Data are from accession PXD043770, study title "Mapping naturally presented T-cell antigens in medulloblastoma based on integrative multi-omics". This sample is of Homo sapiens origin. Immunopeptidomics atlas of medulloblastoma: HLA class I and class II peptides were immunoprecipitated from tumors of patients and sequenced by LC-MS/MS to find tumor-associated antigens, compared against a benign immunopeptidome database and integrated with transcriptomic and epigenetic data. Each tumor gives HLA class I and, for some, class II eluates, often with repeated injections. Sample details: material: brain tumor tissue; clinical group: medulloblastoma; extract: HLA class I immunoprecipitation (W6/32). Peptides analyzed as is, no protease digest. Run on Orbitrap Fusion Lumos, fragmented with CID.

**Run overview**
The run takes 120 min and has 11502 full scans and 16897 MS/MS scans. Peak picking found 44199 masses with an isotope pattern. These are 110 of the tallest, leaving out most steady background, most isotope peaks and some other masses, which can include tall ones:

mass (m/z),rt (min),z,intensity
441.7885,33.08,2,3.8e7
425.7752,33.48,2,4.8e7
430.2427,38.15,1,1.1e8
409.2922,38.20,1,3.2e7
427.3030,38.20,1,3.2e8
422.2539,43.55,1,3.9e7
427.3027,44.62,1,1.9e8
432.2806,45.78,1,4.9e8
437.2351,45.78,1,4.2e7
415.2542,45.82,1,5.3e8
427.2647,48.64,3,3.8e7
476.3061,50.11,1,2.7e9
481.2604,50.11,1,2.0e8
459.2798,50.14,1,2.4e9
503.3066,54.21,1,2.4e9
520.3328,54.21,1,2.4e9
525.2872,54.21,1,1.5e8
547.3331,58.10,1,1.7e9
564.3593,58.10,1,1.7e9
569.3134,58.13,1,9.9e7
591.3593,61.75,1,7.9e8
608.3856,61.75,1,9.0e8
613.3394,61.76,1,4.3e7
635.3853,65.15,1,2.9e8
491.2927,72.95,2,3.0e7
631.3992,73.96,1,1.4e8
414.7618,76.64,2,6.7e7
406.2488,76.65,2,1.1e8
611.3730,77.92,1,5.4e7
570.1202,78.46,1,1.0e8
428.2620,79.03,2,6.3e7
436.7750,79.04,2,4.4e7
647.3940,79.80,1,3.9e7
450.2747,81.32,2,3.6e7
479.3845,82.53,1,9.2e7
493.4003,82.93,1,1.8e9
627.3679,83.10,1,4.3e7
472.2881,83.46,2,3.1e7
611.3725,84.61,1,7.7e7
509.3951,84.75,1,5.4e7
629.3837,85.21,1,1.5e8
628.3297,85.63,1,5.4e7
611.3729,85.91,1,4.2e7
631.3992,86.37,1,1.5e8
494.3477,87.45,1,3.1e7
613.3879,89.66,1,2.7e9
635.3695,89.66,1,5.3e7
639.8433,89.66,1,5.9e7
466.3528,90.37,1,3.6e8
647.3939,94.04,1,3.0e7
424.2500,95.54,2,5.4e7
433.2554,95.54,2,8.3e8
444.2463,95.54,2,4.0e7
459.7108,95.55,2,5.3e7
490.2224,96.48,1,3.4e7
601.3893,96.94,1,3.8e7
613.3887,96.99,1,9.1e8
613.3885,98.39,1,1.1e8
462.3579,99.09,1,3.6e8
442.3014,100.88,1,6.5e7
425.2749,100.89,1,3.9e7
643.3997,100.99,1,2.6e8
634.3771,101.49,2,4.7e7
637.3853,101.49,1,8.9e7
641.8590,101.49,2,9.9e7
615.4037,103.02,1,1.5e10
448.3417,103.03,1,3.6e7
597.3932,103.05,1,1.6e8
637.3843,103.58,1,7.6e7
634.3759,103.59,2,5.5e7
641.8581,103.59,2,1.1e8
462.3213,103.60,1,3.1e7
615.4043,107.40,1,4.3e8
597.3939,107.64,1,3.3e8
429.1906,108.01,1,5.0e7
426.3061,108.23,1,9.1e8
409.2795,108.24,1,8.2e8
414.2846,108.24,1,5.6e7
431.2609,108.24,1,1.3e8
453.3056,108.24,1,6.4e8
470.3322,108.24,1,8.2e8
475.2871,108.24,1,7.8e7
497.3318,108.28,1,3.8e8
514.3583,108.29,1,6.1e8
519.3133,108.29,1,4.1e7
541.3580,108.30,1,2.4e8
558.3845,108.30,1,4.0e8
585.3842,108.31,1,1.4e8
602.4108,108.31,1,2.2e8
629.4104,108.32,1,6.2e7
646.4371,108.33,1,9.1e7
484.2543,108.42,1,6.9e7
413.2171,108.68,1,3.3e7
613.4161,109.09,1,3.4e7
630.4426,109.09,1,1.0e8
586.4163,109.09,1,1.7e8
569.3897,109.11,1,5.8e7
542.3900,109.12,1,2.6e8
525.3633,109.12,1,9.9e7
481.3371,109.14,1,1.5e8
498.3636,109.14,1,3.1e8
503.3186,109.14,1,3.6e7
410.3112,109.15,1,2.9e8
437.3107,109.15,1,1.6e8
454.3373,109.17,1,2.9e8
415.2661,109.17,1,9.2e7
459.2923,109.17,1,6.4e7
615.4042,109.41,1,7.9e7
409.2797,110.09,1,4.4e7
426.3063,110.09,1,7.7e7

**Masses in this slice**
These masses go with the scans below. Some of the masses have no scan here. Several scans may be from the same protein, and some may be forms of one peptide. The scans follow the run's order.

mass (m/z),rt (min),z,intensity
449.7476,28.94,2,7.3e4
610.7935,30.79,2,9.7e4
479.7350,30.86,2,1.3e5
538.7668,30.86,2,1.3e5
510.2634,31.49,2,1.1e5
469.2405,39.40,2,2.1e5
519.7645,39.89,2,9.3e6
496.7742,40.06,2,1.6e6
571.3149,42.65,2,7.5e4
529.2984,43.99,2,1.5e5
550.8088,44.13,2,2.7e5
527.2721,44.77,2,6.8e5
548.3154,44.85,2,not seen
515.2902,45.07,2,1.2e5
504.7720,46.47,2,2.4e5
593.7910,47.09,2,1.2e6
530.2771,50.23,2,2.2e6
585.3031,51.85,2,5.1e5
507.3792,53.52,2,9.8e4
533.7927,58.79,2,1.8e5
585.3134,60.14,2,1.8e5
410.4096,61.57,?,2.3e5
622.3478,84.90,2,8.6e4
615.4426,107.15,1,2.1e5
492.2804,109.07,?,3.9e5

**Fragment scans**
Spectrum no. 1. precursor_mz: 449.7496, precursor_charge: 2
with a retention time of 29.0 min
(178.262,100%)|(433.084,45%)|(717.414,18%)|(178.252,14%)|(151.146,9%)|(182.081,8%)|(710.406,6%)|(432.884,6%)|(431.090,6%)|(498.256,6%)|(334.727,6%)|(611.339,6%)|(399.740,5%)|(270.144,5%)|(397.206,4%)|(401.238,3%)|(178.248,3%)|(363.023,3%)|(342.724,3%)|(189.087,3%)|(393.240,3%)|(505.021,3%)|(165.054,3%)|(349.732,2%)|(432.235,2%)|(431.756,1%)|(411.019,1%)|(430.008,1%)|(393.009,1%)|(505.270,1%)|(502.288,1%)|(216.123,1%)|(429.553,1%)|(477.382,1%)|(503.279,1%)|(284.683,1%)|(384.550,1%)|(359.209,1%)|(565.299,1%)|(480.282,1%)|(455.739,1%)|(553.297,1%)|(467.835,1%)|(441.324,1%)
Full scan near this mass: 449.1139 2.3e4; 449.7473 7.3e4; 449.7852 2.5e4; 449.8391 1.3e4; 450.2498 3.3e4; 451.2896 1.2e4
Peak labels: b7 (717.414) | y1 (182.081) | y6 (710.406) | y4 (498.256) | y5 (611.339) | b3-H2O (270.144) | y3 (397.206) | b4 (401.238) | b2 (189.087) | b5 (502.288) | b7(2+) (359.209)
Interpretation: STVLTSKY
Conf.: 98%
Other possibilities: none in contention
Protein: Hemoglobin subunit alpha (HBA1, P69905) (or a close relative)

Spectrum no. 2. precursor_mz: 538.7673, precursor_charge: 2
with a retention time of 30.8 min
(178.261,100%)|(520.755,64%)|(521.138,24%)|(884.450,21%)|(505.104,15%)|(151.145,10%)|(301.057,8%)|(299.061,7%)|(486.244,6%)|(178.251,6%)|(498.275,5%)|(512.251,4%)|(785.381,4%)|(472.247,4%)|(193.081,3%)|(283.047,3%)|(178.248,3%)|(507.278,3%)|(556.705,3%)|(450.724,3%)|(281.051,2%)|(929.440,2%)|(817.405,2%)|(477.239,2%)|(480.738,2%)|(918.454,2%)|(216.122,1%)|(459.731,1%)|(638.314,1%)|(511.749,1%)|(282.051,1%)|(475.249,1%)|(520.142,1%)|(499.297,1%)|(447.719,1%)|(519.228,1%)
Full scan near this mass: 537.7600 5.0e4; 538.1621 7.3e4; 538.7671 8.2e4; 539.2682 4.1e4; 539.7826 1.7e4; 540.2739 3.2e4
Peak labels: b8 (884.450) | b9(2+) (486.244) | b7 (785.381) | y2 (193.081) | y8-H2O(2+) (450.724) | y7 (817.405) | b9-H2O(2+) (477.239) | y8 (918.454) | y8(2+) (459.731) | b6 (638.314) | b5 (475.249)
Interpretation: GTTSKYFVSS
Conf.: 90%
Other possibilities: none in contention
Protein: ATP synthase F(1) complex subunit delta, mitochondrial (ATP5F1D, P30049)

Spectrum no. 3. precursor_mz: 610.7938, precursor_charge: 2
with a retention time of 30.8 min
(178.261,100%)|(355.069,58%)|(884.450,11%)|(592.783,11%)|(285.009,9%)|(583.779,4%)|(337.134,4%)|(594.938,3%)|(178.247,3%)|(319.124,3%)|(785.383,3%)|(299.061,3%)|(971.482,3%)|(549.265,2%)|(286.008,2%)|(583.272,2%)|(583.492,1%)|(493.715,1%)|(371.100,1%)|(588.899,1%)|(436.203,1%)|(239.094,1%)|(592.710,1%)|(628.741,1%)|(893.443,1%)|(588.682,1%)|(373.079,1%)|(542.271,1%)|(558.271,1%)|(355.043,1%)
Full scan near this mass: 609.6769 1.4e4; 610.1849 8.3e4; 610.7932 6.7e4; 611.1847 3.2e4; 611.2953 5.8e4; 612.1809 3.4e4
Compared with scan 2, the neutral mass is about 144.05 Da heavier. Recurring here: scan 2's b7 and b8. Shifted by that mass, divided by the ion's charge: that scan's b9(2+) to 558.271 (b11(2+) here), y2 to 337.134 (y4 here).
Peak labels: b8 (884.450) | y4 (337.134) | y4-H2O (319.124) | b7 (785.383) | b9 (971.482) | b11-H2O(2+) (549.265) | y6 (583.272) | y5 (436.203) | b11(2+) (558.271)
Interpretation: GTTSKYFVSSGS
Conf.: 90%
Other possibilities: none in contention
Protein: ATP synthase F(1) complex subunit delta, mitochondrial (ATP5F1D, P30049)

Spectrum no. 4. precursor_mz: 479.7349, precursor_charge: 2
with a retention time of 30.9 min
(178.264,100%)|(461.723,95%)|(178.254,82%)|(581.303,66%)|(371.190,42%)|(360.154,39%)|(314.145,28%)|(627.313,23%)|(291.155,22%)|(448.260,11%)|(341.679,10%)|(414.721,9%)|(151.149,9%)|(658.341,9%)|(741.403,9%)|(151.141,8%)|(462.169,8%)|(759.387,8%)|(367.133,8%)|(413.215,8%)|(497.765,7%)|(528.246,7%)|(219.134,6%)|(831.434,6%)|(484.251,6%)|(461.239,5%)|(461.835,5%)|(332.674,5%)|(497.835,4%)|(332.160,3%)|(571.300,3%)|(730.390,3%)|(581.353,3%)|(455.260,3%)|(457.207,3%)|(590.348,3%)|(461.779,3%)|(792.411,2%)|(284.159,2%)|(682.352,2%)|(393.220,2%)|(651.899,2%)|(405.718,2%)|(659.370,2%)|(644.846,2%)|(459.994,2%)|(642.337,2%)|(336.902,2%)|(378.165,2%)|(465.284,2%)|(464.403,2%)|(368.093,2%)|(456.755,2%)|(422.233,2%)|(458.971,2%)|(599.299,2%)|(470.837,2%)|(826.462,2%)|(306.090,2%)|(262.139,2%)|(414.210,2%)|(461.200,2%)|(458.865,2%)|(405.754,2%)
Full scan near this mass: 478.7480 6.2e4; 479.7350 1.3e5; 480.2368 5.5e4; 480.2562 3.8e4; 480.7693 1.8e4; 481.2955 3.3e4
Peak labels: y6 (581.303) | b3-H2O (360.154) | y3 (314.145) | b6-H2O (627.313) | y6(2+) (291.155) | y7(2+) (341.679) | y4 (413.215) | b5-H2O (528.246) | y5 (484.251) | y7-H2O(2+) (332.674) | b4-H2O (457.207) | y7 (682.352) | b3 (378.165)
Interpretation: EFTPAVHAS
Conf.: 99%
Other possibilities: none in contention
Protein: Hemoglobin subunit alpha (HBA1, P69905) (or a close relative)
Likely also present: KTFGHAVSL [z=2] - y2 (219.134) | b5 (571.300) | b6 (642.337) | y7 (730.390) | b7 (741.403) | y8 (831.434)

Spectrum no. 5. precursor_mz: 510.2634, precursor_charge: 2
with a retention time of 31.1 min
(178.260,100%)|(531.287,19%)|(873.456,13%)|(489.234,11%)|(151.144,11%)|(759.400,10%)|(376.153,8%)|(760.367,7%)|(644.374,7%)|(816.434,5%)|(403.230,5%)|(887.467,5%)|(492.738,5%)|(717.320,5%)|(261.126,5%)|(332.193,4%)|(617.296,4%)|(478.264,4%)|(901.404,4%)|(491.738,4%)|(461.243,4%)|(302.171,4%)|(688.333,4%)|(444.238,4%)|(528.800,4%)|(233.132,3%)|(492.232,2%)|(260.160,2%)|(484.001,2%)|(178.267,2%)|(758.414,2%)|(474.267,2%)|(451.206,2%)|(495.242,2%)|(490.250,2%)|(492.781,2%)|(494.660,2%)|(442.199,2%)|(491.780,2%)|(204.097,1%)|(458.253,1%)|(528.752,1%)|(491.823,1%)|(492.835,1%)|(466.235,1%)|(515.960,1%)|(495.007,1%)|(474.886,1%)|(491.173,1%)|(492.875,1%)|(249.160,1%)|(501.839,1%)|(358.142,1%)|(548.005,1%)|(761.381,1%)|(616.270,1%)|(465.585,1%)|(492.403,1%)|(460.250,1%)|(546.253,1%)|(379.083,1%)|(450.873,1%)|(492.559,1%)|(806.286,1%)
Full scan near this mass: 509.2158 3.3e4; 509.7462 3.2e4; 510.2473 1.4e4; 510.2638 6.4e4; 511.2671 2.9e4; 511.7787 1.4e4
Peak labels: y6 (531.287) | b4 (489.234) | y8 (759.400) | b3 (376.153) | y7 (644.374) | b8 (816.434) | y4 (403.230) | b9 (887.467) | b2 (261.126) | y3 (332.193) | b6 (617.296) | precursor-CH4SO(2+) (478.264) | a4 (461.243) | b7 (688.333) | b9(2+) (444.238) | a2 (233.132) | y5 (474.267) | y2 (204.097) | b3-H2O (358.142) | b5 (546.253)
Interpretation: M(ox)LDLGAAKAN
Conf.: 99%
Other possibilities: none in contention
Protein: ATP synthase F(1) complex subunit delta, mitochondrial (ATP5F1D, P30049)

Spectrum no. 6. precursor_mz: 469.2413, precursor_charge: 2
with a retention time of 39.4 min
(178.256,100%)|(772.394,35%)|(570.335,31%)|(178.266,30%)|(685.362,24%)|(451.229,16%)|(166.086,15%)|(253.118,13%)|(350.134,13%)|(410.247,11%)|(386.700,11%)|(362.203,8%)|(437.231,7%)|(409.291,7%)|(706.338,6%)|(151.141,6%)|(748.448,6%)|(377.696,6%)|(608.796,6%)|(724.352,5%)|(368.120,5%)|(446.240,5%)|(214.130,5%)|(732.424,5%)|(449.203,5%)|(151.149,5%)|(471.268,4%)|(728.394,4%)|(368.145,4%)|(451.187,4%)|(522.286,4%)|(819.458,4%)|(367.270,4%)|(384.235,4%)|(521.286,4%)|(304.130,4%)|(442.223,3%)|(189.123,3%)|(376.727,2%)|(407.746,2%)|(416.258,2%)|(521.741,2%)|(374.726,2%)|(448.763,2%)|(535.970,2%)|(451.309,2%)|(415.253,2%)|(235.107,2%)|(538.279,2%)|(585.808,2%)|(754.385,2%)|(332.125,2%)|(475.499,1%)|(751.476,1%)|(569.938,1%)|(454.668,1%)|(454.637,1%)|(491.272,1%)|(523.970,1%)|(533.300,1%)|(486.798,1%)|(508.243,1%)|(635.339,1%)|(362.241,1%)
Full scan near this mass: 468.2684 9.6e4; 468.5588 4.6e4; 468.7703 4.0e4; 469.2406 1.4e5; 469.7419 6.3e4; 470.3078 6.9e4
Peak labels: b8 (772.394) | b6 (570.335) | b7 (685.362) | y1 (166.086) | y2 (253.118) | y3-H2O (350.134) | b8(2+) (386.700) | y7-H2O (706.338) | b8-H2O(2+) (377.696) | y7 (724.352) | b2 (214.130) | y4-H2O (449.203) | b5 (471.268) | y3 (368.145) | b4 (384.235) | y2-H2O (235.107) | b8-H2O (754.385)
Interpretation: GRLGSVDSF
Conf.: 99%
Other possibilities: none in contention
Protein: TBC1 domain family member 4 (TBC1D4, O60343)

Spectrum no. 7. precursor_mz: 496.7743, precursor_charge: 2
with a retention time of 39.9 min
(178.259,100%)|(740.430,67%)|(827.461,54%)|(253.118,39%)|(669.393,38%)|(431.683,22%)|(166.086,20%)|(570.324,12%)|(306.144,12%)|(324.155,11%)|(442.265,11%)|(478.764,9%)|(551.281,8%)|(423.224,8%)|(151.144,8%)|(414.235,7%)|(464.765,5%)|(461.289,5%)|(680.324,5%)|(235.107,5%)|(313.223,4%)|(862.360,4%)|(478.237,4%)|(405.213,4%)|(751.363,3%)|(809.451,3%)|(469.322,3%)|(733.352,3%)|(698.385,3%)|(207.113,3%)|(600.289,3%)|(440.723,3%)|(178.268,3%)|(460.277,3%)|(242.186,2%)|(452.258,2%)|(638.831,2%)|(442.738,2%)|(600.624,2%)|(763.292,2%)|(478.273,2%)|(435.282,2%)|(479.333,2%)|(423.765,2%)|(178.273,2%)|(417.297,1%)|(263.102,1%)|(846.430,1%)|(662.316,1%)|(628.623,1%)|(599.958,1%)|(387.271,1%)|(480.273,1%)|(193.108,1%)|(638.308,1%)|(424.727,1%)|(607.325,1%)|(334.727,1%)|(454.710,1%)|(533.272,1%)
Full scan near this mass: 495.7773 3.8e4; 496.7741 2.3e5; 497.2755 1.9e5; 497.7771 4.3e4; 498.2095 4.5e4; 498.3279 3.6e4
Peak labels: b7 (740.430) | b8 (827.461) | y2 (253.118) | b6 (669.393) | y1 (166.086) | b5 (570.324) | y3-H2O (306.144) | y3 (324.155) | b4 (442.265) | y5 (551.281) | y4 (423.224) | b8(2+) (414.235) | y6 (680.324) | y2-H2O (235.107) | b3 (313.223) | y4-H2O (405.213) | y7 (751.363) | b8-H2O (809.451) | y7-H2O (733.352) | b2 (242.186) | y8-H2O (846.430) | y6-H2O (662.316) | y5-H2O (533.272)
Interpretation: KIAEQVASF
Conf.: 99%
Other possibilities: none in contention
Protein: Catenin alpha-1 (CTNNA1, P35221)

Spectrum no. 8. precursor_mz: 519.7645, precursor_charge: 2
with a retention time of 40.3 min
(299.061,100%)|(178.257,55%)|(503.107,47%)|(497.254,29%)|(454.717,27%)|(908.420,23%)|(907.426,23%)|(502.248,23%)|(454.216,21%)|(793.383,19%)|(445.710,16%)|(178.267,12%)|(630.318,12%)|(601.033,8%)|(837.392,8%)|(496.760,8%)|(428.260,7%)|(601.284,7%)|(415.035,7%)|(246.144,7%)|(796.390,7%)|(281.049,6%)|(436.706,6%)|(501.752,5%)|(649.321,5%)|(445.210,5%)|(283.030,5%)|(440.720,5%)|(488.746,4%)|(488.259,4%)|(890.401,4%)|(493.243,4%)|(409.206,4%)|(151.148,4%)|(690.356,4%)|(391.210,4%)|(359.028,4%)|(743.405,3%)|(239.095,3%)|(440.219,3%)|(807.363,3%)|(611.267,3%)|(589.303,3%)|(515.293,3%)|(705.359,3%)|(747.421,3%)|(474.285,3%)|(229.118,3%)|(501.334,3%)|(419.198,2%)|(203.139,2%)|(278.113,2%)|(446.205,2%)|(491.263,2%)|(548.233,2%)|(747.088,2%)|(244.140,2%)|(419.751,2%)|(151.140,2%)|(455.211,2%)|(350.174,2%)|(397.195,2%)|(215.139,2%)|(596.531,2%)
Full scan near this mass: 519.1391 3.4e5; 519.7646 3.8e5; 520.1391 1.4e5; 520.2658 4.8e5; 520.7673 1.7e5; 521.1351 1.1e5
Peak labels: b8 (907.426) | b8(2+) (454.216) | b7 (793.383) | b6 (630.318) | b4 (428.260) | y2 (246.144) | b8-H2O(2+) (445.210) | b8-NH3 (890.401) | y3 (409.206) | y5 (611.267) | b5 (515.293) | y2-NH3 (229.118) | b7(2+) (397.195)
Interpretation: GRTLSDYNI
Conf.: 99%
Other possibilities: none in contention
Protein: Ubiquitin-ribosomal protein eL40 fusion protein (UBA52, P62987) (or a close relative)

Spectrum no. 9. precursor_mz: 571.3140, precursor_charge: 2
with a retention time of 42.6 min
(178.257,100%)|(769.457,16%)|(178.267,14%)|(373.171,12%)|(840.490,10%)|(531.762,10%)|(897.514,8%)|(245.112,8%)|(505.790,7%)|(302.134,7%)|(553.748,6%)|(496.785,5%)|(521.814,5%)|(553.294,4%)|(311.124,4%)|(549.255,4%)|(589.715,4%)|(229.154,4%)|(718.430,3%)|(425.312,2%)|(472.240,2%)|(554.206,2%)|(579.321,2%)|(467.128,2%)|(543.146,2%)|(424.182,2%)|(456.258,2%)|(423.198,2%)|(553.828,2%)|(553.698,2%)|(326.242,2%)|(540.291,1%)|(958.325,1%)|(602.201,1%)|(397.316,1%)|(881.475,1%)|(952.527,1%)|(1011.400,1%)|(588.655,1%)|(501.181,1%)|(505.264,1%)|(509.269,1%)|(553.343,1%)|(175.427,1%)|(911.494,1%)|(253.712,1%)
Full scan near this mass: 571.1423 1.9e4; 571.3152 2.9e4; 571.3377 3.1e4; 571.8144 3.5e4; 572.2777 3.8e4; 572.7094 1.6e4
Peak labels: b7 (769.457) | y4 (373.171) | b8 (840.490) | b9 (897.514) | y2 (245.112) | y3 (302.134) | y5 (472.240) | int. RDLA (456.258)
Interpretation: TIRDLAVAGPE
Conf.: 90%
Other possibilities: none in contention
Protein: Major vault protein (MVP, Q14764)

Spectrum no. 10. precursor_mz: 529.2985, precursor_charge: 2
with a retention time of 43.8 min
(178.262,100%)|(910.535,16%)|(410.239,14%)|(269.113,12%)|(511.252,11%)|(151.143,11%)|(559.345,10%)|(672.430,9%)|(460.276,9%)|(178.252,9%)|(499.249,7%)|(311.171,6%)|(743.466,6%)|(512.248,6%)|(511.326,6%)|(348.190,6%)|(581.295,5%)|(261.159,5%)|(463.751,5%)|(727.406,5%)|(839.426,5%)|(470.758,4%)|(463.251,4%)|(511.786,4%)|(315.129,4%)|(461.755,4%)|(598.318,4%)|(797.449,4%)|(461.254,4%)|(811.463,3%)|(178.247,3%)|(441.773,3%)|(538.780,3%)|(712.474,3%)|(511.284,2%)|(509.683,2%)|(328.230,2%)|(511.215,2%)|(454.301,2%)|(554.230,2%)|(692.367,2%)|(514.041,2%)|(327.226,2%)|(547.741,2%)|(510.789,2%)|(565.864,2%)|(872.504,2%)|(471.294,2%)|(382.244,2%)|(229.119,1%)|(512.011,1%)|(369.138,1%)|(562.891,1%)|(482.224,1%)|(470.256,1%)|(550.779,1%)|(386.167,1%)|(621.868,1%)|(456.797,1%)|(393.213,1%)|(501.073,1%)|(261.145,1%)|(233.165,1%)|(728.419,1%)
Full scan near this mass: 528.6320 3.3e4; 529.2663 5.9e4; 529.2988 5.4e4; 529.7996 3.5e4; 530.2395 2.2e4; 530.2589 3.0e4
Peak labels: b9 (910.535) | y5 (559.345) | y6 (672.430) | y4 (460.276) | b5 (499.249) | y7 (743.466) | b6-NH3 (581.295) | b3 (315.129) | b6 (598.318) | b8 (797.449) | y8 (872.504) | b4-NH3 (369.138) | b5-NH3 (482.224) | b4 (386.167) | y2 (261.145)
Interpretation: ANEALVKALE
Conf.: 99%
Other possibilities: none in contention
Protein: ATP synthase F(1) complex subunit delta, mitochondrial (ATP5F1D, P30049)

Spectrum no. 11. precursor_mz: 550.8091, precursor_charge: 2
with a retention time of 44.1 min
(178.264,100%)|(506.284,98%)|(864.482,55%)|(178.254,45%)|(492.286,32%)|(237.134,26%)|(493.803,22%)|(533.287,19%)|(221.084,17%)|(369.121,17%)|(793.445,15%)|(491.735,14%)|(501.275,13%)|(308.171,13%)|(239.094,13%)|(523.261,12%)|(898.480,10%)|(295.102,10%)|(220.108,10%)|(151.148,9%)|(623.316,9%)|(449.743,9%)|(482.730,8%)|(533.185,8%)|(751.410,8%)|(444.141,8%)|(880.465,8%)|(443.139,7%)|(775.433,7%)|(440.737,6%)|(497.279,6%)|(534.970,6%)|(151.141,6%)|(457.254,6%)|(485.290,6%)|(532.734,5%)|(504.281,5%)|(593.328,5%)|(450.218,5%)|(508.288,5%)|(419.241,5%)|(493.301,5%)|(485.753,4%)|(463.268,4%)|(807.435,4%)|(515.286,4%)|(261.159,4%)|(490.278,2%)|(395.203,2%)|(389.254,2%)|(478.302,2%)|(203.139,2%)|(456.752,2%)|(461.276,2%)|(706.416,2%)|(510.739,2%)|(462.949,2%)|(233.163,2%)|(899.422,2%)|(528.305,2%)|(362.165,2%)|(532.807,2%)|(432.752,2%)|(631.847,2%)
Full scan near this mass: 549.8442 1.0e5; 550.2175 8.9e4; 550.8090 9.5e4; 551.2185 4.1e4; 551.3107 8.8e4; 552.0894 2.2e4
Peak labels: b9(2+) (506.284) | y8 (864.482) | b2 (237.134) | y7 (793.445) | y9(2+) (501.275) | b3 (308.171) | b8 (898.480) | b6 (623.316) | b8(2+) (449.743) | b7 (751.410) | b8-H2O (880.465) | y7-H2O (775.433) | b8-H2O(2+) (440.737) | b9-H2O(2+) (497.279) | int. LDKF (504.281) | y5 (593.328) | b5 (508.288) | int. FL (261.159) | b5-H2O (490.278) | b4 (395.203) | int. KFL (389.254) | y4 (478.302) | y2 (203.139) | y4-NH3 (461.276) | y6 (706.416) | int. FL-CO (233.163)
Interpretation: VHASLDKFLA
Conf.: 99%
Other possibilities: none in contention
Protein: Hemoglobin subunit alpha (HBA1, P69905) (or a close relative)

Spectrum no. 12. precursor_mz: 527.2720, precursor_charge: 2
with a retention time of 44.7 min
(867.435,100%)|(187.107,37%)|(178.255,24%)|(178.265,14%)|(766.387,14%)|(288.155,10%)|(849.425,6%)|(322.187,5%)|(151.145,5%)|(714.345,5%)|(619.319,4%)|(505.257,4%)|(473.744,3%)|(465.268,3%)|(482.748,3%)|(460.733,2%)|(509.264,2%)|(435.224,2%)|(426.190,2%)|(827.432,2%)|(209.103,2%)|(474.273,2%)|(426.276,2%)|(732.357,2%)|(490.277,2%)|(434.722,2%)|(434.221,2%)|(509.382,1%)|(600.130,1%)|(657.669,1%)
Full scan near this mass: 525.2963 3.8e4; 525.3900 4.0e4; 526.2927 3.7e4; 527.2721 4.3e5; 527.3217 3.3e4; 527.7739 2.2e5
Peak labels: b8 (867.435) | y2 (187.107) | b7 (766.387) | y3 (288.155) | b8-H2O (849.425) | b3 (322.187) | y7-H2O (714.345) | b6 (619.319) | b9-H2O(2+) (473.744) | b9(2+) (482.748) | y4 (435.224) | y8-H2O (827.432) | b2 (209.103) | y7 (732.357) | b5 (490.277) | b8(2+) iso1 (434.722) | b8(2+) (434.221)
Interpretation: AHLPAEFTPA
Conf.: 99%
Other possibilities: none in contention
Protein: Hemoglobin subunit alpha (HBA1, P69905) (or a close relative)

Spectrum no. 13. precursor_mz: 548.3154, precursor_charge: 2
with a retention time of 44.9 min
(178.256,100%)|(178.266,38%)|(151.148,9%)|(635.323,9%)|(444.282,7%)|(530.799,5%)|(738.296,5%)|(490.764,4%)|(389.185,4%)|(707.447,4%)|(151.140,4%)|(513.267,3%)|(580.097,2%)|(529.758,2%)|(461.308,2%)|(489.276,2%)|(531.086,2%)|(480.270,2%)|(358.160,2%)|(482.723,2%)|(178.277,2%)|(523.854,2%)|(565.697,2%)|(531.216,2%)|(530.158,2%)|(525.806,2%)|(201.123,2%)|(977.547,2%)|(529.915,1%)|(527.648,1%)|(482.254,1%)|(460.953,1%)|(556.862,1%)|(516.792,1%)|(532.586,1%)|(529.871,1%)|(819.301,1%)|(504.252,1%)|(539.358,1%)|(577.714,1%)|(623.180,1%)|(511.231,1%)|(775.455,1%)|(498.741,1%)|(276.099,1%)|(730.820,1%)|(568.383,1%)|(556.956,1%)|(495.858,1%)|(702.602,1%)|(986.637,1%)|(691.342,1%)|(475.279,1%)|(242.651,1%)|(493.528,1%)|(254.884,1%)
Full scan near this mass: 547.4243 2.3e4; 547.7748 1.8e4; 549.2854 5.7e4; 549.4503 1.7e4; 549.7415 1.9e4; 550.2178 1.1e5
Peak labels: b5 (635.323) | y4-NH3 (444.282) | b3 (389.185) | y6 (707.447) | y4 (461.308) | b8(2+) (489.276) | b8-H2O(2+) (480.270) | b8 (977.547) | b2 (276.099)
Interpretation: M(ox)QIFVKTLT-(amid)
Conf.: 90%
Other possibilities: none in contention
Protein: Ubiquitin-ribosomal protein eL40 fusion protein (UBA52, P62987) (or a close relative)

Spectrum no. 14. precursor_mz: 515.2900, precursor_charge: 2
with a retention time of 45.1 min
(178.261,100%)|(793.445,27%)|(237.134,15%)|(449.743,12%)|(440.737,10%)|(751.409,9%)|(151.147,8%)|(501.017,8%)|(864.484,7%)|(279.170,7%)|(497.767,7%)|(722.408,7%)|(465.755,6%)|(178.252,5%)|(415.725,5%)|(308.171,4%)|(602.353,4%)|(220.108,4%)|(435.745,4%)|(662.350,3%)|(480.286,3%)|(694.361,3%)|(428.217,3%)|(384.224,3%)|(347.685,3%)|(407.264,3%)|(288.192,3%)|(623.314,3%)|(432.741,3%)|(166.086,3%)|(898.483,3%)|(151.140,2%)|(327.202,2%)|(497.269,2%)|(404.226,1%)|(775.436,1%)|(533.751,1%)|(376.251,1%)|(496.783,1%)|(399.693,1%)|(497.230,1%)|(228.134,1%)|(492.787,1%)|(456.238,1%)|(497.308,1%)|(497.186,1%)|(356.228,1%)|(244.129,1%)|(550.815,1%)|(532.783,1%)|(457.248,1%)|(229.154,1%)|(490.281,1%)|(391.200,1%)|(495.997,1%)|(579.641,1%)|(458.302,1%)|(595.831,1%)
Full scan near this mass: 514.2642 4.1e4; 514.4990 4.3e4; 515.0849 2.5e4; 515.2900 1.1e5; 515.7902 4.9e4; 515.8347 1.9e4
Compared with scan 11, the neutral mass is about 71.04 Da lighter. The peaks in common include scan 11's b2, b3, b6, b7, b8 and b8(2+). Shifted by that mass, divided by the ion's charge: scan 11's y4 to 407.264 (y3 here), y7 to 722.408 (y6 here), y8 to 793.445 (y7 here), y9(2+) to 465.755 (y8(2+) here).
Peak labels: y7 (793.445) | b2 (237.134) | b8(2+) (449.743) | b8-H2O(2+) (440.737) | b7 (751.409) | y2 (279.170) | y6 (722.408) | y8(2+) (465.755) | b3 (308.171) | y3 (407.264) | b6 (623.314) | b8 (898.483) | y7-H2O (775.436) | b5-H2O (490.281) | int. DKF (391.200)
Interpretation: VHASLDKFL
Conf.: 99%
Other possibilities: none in contention
Protein: Hemoglobin subunit alpha (HBA1, P69905) (or a close relative)

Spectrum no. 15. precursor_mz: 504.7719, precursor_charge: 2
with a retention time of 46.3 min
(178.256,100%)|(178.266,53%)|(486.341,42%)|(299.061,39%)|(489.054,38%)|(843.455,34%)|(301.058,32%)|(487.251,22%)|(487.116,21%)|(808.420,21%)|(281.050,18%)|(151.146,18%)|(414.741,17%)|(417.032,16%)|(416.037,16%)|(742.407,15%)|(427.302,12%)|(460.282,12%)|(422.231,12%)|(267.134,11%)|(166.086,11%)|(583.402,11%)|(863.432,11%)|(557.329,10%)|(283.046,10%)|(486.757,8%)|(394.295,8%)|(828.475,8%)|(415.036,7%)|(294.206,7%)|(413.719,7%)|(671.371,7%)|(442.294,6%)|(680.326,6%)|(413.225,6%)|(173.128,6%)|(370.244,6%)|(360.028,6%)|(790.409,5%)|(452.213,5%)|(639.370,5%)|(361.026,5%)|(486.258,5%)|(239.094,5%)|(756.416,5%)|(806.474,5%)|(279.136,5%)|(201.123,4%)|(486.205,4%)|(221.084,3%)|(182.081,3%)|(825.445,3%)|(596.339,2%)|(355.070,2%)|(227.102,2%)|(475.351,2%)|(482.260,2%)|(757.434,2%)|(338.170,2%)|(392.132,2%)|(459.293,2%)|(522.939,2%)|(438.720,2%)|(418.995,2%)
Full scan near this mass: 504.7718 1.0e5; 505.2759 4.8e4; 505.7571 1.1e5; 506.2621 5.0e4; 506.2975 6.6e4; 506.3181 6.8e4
Peak labels: b8 (843.455) | y7 (808.420) | b7 (742.407) | b8(2+) (422.231) | y2 (267.134) | y1 (166.086) | b5 (557.329) | b8-NH3(2+) (413.719) | b6 (671.371) | y6 (680.326) | b8-H2O(2+) (413.225) | a2 (173.128) | y7-H2O (790.409) | y4 (452.213) | b2 (201.123) | b8-H2O (825.445) | y3 (338.170)
Interpretation: SIKDLNATF
Conf.: 99%
Other possibilities: none in contention
Protein: Arf-GAP with dual PH domain-containing protein 2 (ADAP2, Q9NPF8)

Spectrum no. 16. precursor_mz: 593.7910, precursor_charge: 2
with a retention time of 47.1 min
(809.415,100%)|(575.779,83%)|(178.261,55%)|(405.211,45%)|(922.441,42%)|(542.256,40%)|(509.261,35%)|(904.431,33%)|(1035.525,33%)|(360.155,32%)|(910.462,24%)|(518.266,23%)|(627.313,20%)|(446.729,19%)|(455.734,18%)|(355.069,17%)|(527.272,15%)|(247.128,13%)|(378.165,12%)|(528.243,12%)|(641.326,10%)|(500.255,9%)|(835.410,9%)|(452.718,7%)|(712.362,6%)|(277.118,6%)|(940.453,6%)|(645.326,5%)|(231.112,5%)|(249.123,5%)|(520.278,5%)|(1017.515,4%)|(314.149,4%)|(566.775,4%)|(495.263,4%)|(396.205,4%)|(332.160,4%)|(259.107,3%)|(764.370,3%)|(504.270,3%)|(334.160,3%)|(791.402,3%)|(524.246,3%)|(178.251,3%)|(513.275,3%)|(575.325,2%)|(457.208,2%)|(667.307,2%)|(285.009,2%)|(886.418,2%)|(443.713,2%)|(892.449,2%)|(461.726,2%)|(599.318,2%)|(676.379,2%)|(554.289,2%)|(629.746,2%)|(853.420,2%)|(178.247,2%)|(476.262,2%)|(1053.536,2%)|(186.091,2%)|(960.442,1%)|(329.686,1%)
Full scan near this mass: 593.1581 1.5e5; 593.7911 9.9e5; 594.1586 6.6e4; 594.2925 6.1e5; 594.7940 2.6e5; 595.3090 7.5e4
Against scan 4, the neutral mass is about 228.11 Da heavier. The peaks in common include that scan's b3. Shifted by that mass, divided by the ion's charge: that scan's y3 to 542.256 (y5 here), y4 to 641.326 (y6 here), y5 to 712.362 (y7 here), y6 to 809.415 (y8 here), y6(2+) to 405.211 (y8(2+) here).
Peak labels: y8 (809.415) | y8(2+) (405.211) | b9-H2O (922.441) | y5 (542.256) | b10-H2O (1035.525) | b3-H2O (360.155) | y9 (910.462) | b10-H2O(2+) (518.266) | b6-H2O (627.313) | y9-H2O(2+) (446.729) | y9(2+) (455.734) | b10(2+) (527.272) | y2 (247.128) | b3 (378.165) | b5-H2O (528.243) | y6 (641.326) | b8-H2O (835.410) | y7 (712.362) | b2 (277.118) | b9 (940.453) | b6 (645.326) | a2 (249.123) | y8-H2O(2+) (396.205) | b2-H2O (259.107) | b7-H2O (764.370) | y3 (334.160) | y8-H2O (791.402) | y5-H2O (524.246) | b4-H2O (457.208) | y9-H2O (892.449) | b9-H2O(2+) (461.726) | b8 (853.420) | int. PAVHA (476.262) | b10 (1053.536)
Interpretation: EFTPAVHASLD
Conf.: 99%
Other possibilities: none in contention
Protein: Hemoglobin subunit alpha (HBA1, P69905) (or a close relative)

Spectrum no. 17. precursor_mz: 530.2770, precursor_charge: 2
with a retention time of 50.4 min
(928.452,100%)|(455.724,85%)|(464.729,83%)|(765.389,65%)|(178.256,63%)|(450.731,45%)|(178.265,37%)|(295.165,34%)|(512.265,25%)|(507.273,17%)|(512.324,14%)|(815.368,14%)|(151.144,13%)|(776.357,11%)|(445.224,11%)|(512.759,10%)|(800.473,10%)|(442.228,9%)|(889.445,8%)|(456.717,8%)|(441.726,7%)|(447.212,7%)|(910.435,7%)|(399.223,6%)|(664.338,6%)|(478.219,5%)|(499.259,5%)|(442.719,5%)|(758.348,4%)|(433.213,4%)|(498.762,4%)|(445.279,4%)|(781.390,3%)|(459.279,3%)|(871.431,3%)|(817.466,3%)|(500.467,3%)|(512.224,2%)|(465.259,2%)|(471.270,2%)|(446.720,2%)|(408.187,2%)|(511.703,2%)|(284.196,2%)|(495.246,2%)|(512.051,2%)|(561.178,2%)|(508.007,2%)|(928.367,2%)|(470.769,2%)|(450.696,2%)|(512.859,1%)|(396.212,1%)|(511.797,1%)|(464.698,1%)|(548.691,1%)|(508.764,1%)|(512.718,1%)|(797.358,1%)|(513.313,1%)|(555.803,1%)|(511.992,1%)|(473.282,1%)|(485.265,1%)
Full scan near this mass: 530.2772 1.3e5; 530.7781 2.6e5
Peak labels: b8 (928.452) | b8-H2O(2+) (455.724) | b8(2+) (464.729) | b7 (765.389) | y2 (295.165) | y6 (776.357) | y7(2+) (445.224) | y7 (889.445) | b8-H2O (910.435) | b4 (399.223) | b6 (664.338) | y6-H2O (758.348) | y7-H2O (871.431) | b3 (284.196) | y3 (396.212)
Interpretation: GLIDHQTYL
Conf.: 99%
Other possibilities: none in contention
Protein: Plectin (PLEC, Q15149)

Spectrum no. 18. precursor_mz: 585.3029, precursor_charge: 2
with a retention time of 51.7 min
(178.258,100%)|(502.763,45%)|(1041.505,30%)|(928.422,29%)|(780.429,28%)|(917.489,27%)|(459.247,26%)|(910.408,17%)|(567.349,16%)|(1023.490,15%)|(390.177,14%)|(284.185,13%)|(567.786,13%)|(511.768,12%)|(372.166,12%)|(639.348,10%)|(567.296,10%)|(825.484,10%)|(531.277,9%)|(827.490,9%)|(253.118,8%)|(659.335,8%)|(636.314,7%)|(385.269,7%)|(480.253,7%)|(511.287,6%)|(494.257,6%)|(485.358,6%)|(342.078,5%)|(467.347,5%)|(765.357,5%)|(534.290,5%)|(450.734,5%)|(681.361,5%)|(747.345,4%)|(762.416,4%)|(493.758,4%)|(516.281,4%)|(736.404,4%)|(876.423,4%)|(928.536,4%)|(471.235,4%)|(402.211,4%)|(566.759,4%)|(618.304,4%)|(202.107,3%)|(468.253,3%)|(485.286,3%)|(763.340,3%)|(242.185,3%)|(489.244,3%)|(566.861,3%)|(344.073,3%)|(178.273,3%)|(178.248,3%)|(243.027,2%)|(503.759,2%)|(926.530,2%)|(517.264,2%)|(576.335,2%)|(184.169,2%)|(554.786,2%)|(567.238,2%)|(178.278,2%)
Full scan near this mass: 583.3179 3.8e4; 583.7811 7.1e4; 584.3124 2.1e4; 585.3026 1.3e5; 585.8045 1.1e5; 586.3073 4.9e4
Peak labels: b8(2+) (502.763) | y8 (1041.505) | y7 (928.422) | b6 (780.429) | b7 (917.489) | b7(2+) (459.247) | y7-H2O (910.408) | y8-H2O (1023.490) | y3 (390.177) | y3-H2O (372.166) | y2 (253.118) | y5 (636.314) | y6 (765.357) | b4 (534.290) | b7-NH3(2+) (450.734) | b5 (681.361) | y6-H2O (747.345) | b6-H2O (762.416) | b8-H2O(2+) (493.758) | b4-H2O (516.281) | y4-H2O (471.235) | y5-H2O (618.304) | b2 (242.185) | y4 (489.244) | b4-NH3 (517.264)
Interpretation: KLYEFVHSF
Conf.: 99%
Other possibilities: none in contention
Protein: DnaJ homolog subfamily C member 22 (DNAJC22, Q8N4W6)

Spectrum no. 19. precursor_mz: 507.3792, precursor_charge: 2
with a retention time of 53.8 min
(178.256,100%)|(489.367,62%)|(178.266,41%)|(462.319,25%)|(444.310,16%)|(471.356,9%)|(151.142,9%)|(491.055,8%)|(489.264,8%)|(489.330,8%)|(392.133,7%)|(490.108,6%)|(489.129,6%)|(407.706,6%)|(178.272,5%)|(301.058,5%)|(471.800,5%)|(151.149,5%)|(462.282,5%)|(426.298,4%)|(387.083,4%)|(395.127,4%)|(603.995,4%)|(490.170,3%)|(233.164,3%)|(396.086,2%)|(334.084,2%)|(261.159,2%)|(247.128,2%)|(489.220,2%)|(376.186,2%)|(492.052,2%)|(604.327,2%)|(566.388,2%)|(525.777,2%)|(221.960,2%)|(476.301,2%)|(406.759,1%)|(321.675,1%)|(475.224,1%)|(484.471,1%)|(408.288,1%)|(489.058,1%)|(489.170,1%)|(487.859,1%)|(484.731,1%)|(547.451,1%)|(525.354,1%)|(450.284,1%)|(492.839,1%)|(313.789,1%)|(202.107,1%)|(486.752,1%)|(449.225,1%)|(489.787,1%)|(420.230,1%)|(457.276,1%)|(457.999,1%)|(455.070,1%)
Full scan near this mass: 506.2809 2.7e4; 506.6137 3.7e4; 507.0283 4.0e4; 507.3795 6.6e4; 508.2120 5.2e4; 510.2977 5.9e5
Peak labels: no ion series assigned
Interpretation: no confident match

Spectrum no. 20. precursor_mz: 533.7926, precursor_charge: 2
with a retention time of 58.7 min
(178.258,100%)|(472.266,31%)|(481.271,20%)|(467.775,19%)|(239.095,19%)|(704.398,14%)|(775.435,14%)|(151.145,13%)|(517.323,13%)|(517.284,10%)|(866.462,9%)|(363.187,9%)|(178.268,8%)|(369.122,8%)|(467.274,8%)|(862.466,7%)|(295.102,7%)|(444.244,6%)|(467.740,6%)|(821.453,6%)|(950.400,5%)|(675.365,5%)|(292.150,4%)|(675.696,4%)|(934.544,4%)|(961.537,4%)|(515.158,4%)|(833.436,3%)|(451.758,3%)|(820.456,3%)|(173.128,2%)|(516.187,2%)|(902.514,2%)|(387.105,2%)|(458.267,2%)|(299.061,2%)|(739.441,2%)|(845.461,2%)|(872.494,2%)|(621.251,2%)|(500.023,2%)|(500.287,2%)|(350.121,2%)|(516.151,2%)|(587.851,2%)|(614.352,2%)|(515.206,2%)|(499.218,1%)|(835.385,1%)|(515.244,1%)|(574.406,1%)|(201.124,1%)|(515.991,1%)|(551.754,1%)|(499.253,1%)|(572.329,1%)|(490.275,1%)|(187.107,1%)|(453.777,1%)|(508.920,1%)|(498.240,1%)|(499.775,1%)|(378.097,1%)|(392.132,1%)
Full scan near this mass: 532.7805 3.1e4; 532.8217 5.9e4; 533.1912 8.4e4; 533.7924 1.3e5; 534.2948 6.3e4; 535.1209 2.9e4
Peak labels: b9-H2O(2+) (472.266) | b9(2+) (481.271) | b6 (704.398) | b7 (775.435) | y8 (866.462) | y4 (363.187) | b8 (862.466) | b4 (444.244) | y3 (292.150) | b9 (961.537) | a2 (173.128) | b2 (201.124) | y9(2+) (490.275) | y2-H2O (187.107)
Interpretation: SLDKFLASVS
Conf.: 99%
Other possibilities: none in contention
Protein: Hemoglobin subunit alpha (HBA1, P69905) (or a close relative)

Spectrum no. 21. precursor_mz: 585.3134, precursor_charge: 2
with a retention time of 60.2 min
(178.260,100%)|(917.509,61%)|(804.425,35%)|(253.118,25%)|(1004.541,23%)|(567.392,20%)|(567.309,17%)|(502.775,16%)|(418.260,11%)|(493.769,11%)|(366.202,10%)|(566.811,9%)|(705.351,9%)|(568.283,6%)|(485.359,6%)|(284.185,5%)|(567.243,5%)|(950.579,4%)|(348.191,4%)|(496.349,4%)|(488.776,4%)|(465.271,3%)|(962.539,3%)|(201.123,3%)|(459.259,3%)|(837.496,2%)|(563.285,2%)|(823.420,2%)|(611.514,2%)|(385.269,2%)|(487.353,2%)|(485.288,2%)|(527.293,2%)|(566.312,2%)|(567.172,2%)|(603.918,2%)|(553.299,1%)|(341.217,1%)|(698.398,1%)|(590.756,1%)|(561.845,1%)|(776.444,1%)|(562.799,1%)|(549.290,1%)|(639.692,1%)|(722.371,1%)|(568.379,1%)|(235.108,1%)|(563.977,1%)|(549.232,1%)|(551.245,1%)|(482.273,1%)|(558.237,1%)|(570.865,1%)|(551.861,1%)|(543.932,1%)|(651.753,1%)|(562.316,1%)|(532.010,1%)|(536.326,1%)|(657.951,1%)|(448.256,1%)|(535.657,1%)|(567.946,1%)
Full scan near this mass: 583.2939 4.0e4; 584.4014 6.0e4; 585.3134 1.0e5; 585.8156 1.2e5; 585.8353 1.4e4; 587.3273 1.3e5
Peak labels: b9 (917.509) | b8 (804.425) | y2 (253.118) | b10 (1004.541) | b10(2+) (502.775) | b10-H2O(2+) (493.769) | y3 (366.202) | b7 (705.351) | y3-H2O (348.191) | y4 (465.271) | int. LS (201.123) | b9(2+) (459.259) | y8 (823.420) | int. GAVL (341.217) | y7 (722.371) | y2-H2O (235.108) | b4 (448.256)
Interpretation: KAFTEGAVLSF
Conf.: 99%
Other possibilities: none in contention
Protein: Broad substrate specificity ATP-binding cassette transporter ABCG2 (ABCG2, Q9UNQ0)

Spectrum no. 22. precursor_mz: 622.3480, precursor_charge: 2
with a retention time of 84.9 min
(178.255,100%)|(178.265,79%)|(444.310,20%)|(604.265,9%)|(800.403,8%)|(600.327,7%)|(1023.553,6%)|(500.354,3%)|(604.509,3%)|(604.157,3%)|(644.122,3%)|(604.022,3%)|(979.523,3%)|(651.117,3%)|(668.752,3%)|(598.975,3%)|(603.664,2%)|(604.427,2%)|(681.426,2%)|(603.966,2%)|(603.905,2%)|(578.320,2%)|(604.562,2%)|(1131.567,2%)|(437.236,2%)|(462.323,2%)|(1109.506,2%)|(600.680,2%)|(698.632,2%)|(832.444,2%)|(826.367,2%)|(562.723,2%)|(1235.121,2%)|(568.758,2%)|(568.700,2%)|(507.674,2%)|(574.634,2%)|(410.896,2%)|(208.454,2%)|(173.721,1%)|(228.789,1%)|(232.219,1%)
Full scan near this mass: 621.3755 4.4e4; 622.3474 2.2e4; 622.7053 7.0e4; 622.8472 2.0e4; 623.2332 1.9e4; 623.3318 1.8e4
Peak labels: no ion series assigned
Interpretation: no reliable match

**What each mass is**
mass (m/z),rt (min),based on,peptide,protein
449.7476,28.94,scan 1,STVLTSKY,HBA1 (or a close relative)
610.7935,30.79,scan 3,GTTSKYFVSSGS,ATP5F1D
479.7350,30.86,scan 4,EFTPAVHAS,HBA1 (or a close relative)
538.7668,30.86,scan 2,GTTSKYFVSS,ATP5F1D
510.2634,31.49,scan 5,M(ox)LDLGAAKAN,ATP5F1D
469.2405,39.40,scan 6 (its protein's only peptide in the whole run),GRLGSVDSF,TBC1D4 (rests on one peptide)
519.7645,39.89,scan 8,GRTLSDYNI,UBA52 (or a close relative)
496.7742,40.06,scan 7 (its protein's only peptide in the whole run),KIAEQVASF,CTNNA1 (rests on one peptide)
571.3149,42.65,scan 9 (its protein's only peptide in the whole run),TIRDLAVAGPE,MVP (rests on one peptide)
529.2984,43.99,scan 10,ANEALVKALE,ATP5F1D
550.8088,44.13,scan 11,VHASLDKFLA,HBA1 (or a close relative)
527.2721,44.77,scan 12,AHLPAEFTPA,HBA1 (or a close relative)
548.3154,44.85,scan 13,M(ox)QIFVKTLT-(amid),UBA52 (or a close relative)
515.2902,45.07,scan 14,VHASLDKFL,HBA1 (or a close relative)
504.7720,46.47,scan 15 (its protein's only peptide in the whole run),SIKDLNATF,ADAP2 (rests on one peptide)
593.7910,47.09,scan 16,EFTPAVHASLD,HBA1 (or a close relative)
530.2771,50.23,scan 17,GLIDHQTYL,PLEC
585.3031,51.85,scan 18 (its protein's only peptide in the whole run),KLYEFVHSF,DNAJC22 (rests on one peptide)
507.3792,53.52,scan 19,unknown,-
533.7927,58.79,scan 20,SLDKFLASVS,HBA1 (or a close relative)
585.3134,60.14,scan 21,KAFTEGAVLSF,ABCG2
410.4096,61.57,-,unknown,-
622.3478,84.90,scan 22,unknown,-
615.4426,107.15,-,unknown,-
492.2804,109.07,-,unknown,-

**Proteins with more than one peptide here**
- Scans 1, 4, 11, 12, 14, 16 and 20: 7 peptides of Hemoglobin subunit alpha (HBA1, P69905). These scans cover residues 112-141 of its 142 residues.
- Scans 2, 3, 5 and 10: 4 peptides of ATP synthase F(1) complex subunit delta, mitochondrial (ATP5F1D, P30049). These scans cover residues 92-103, 124-133 and 159-168 of its 168 residues.
- Scans 8 and 13: 2 peptides of Ubiquitin-ribosomal protein eL40 fusion protein (UBA52, P62987). These scans cover residues 1-9 and 53-61 of its 128 residues. Each could also come from a close relative.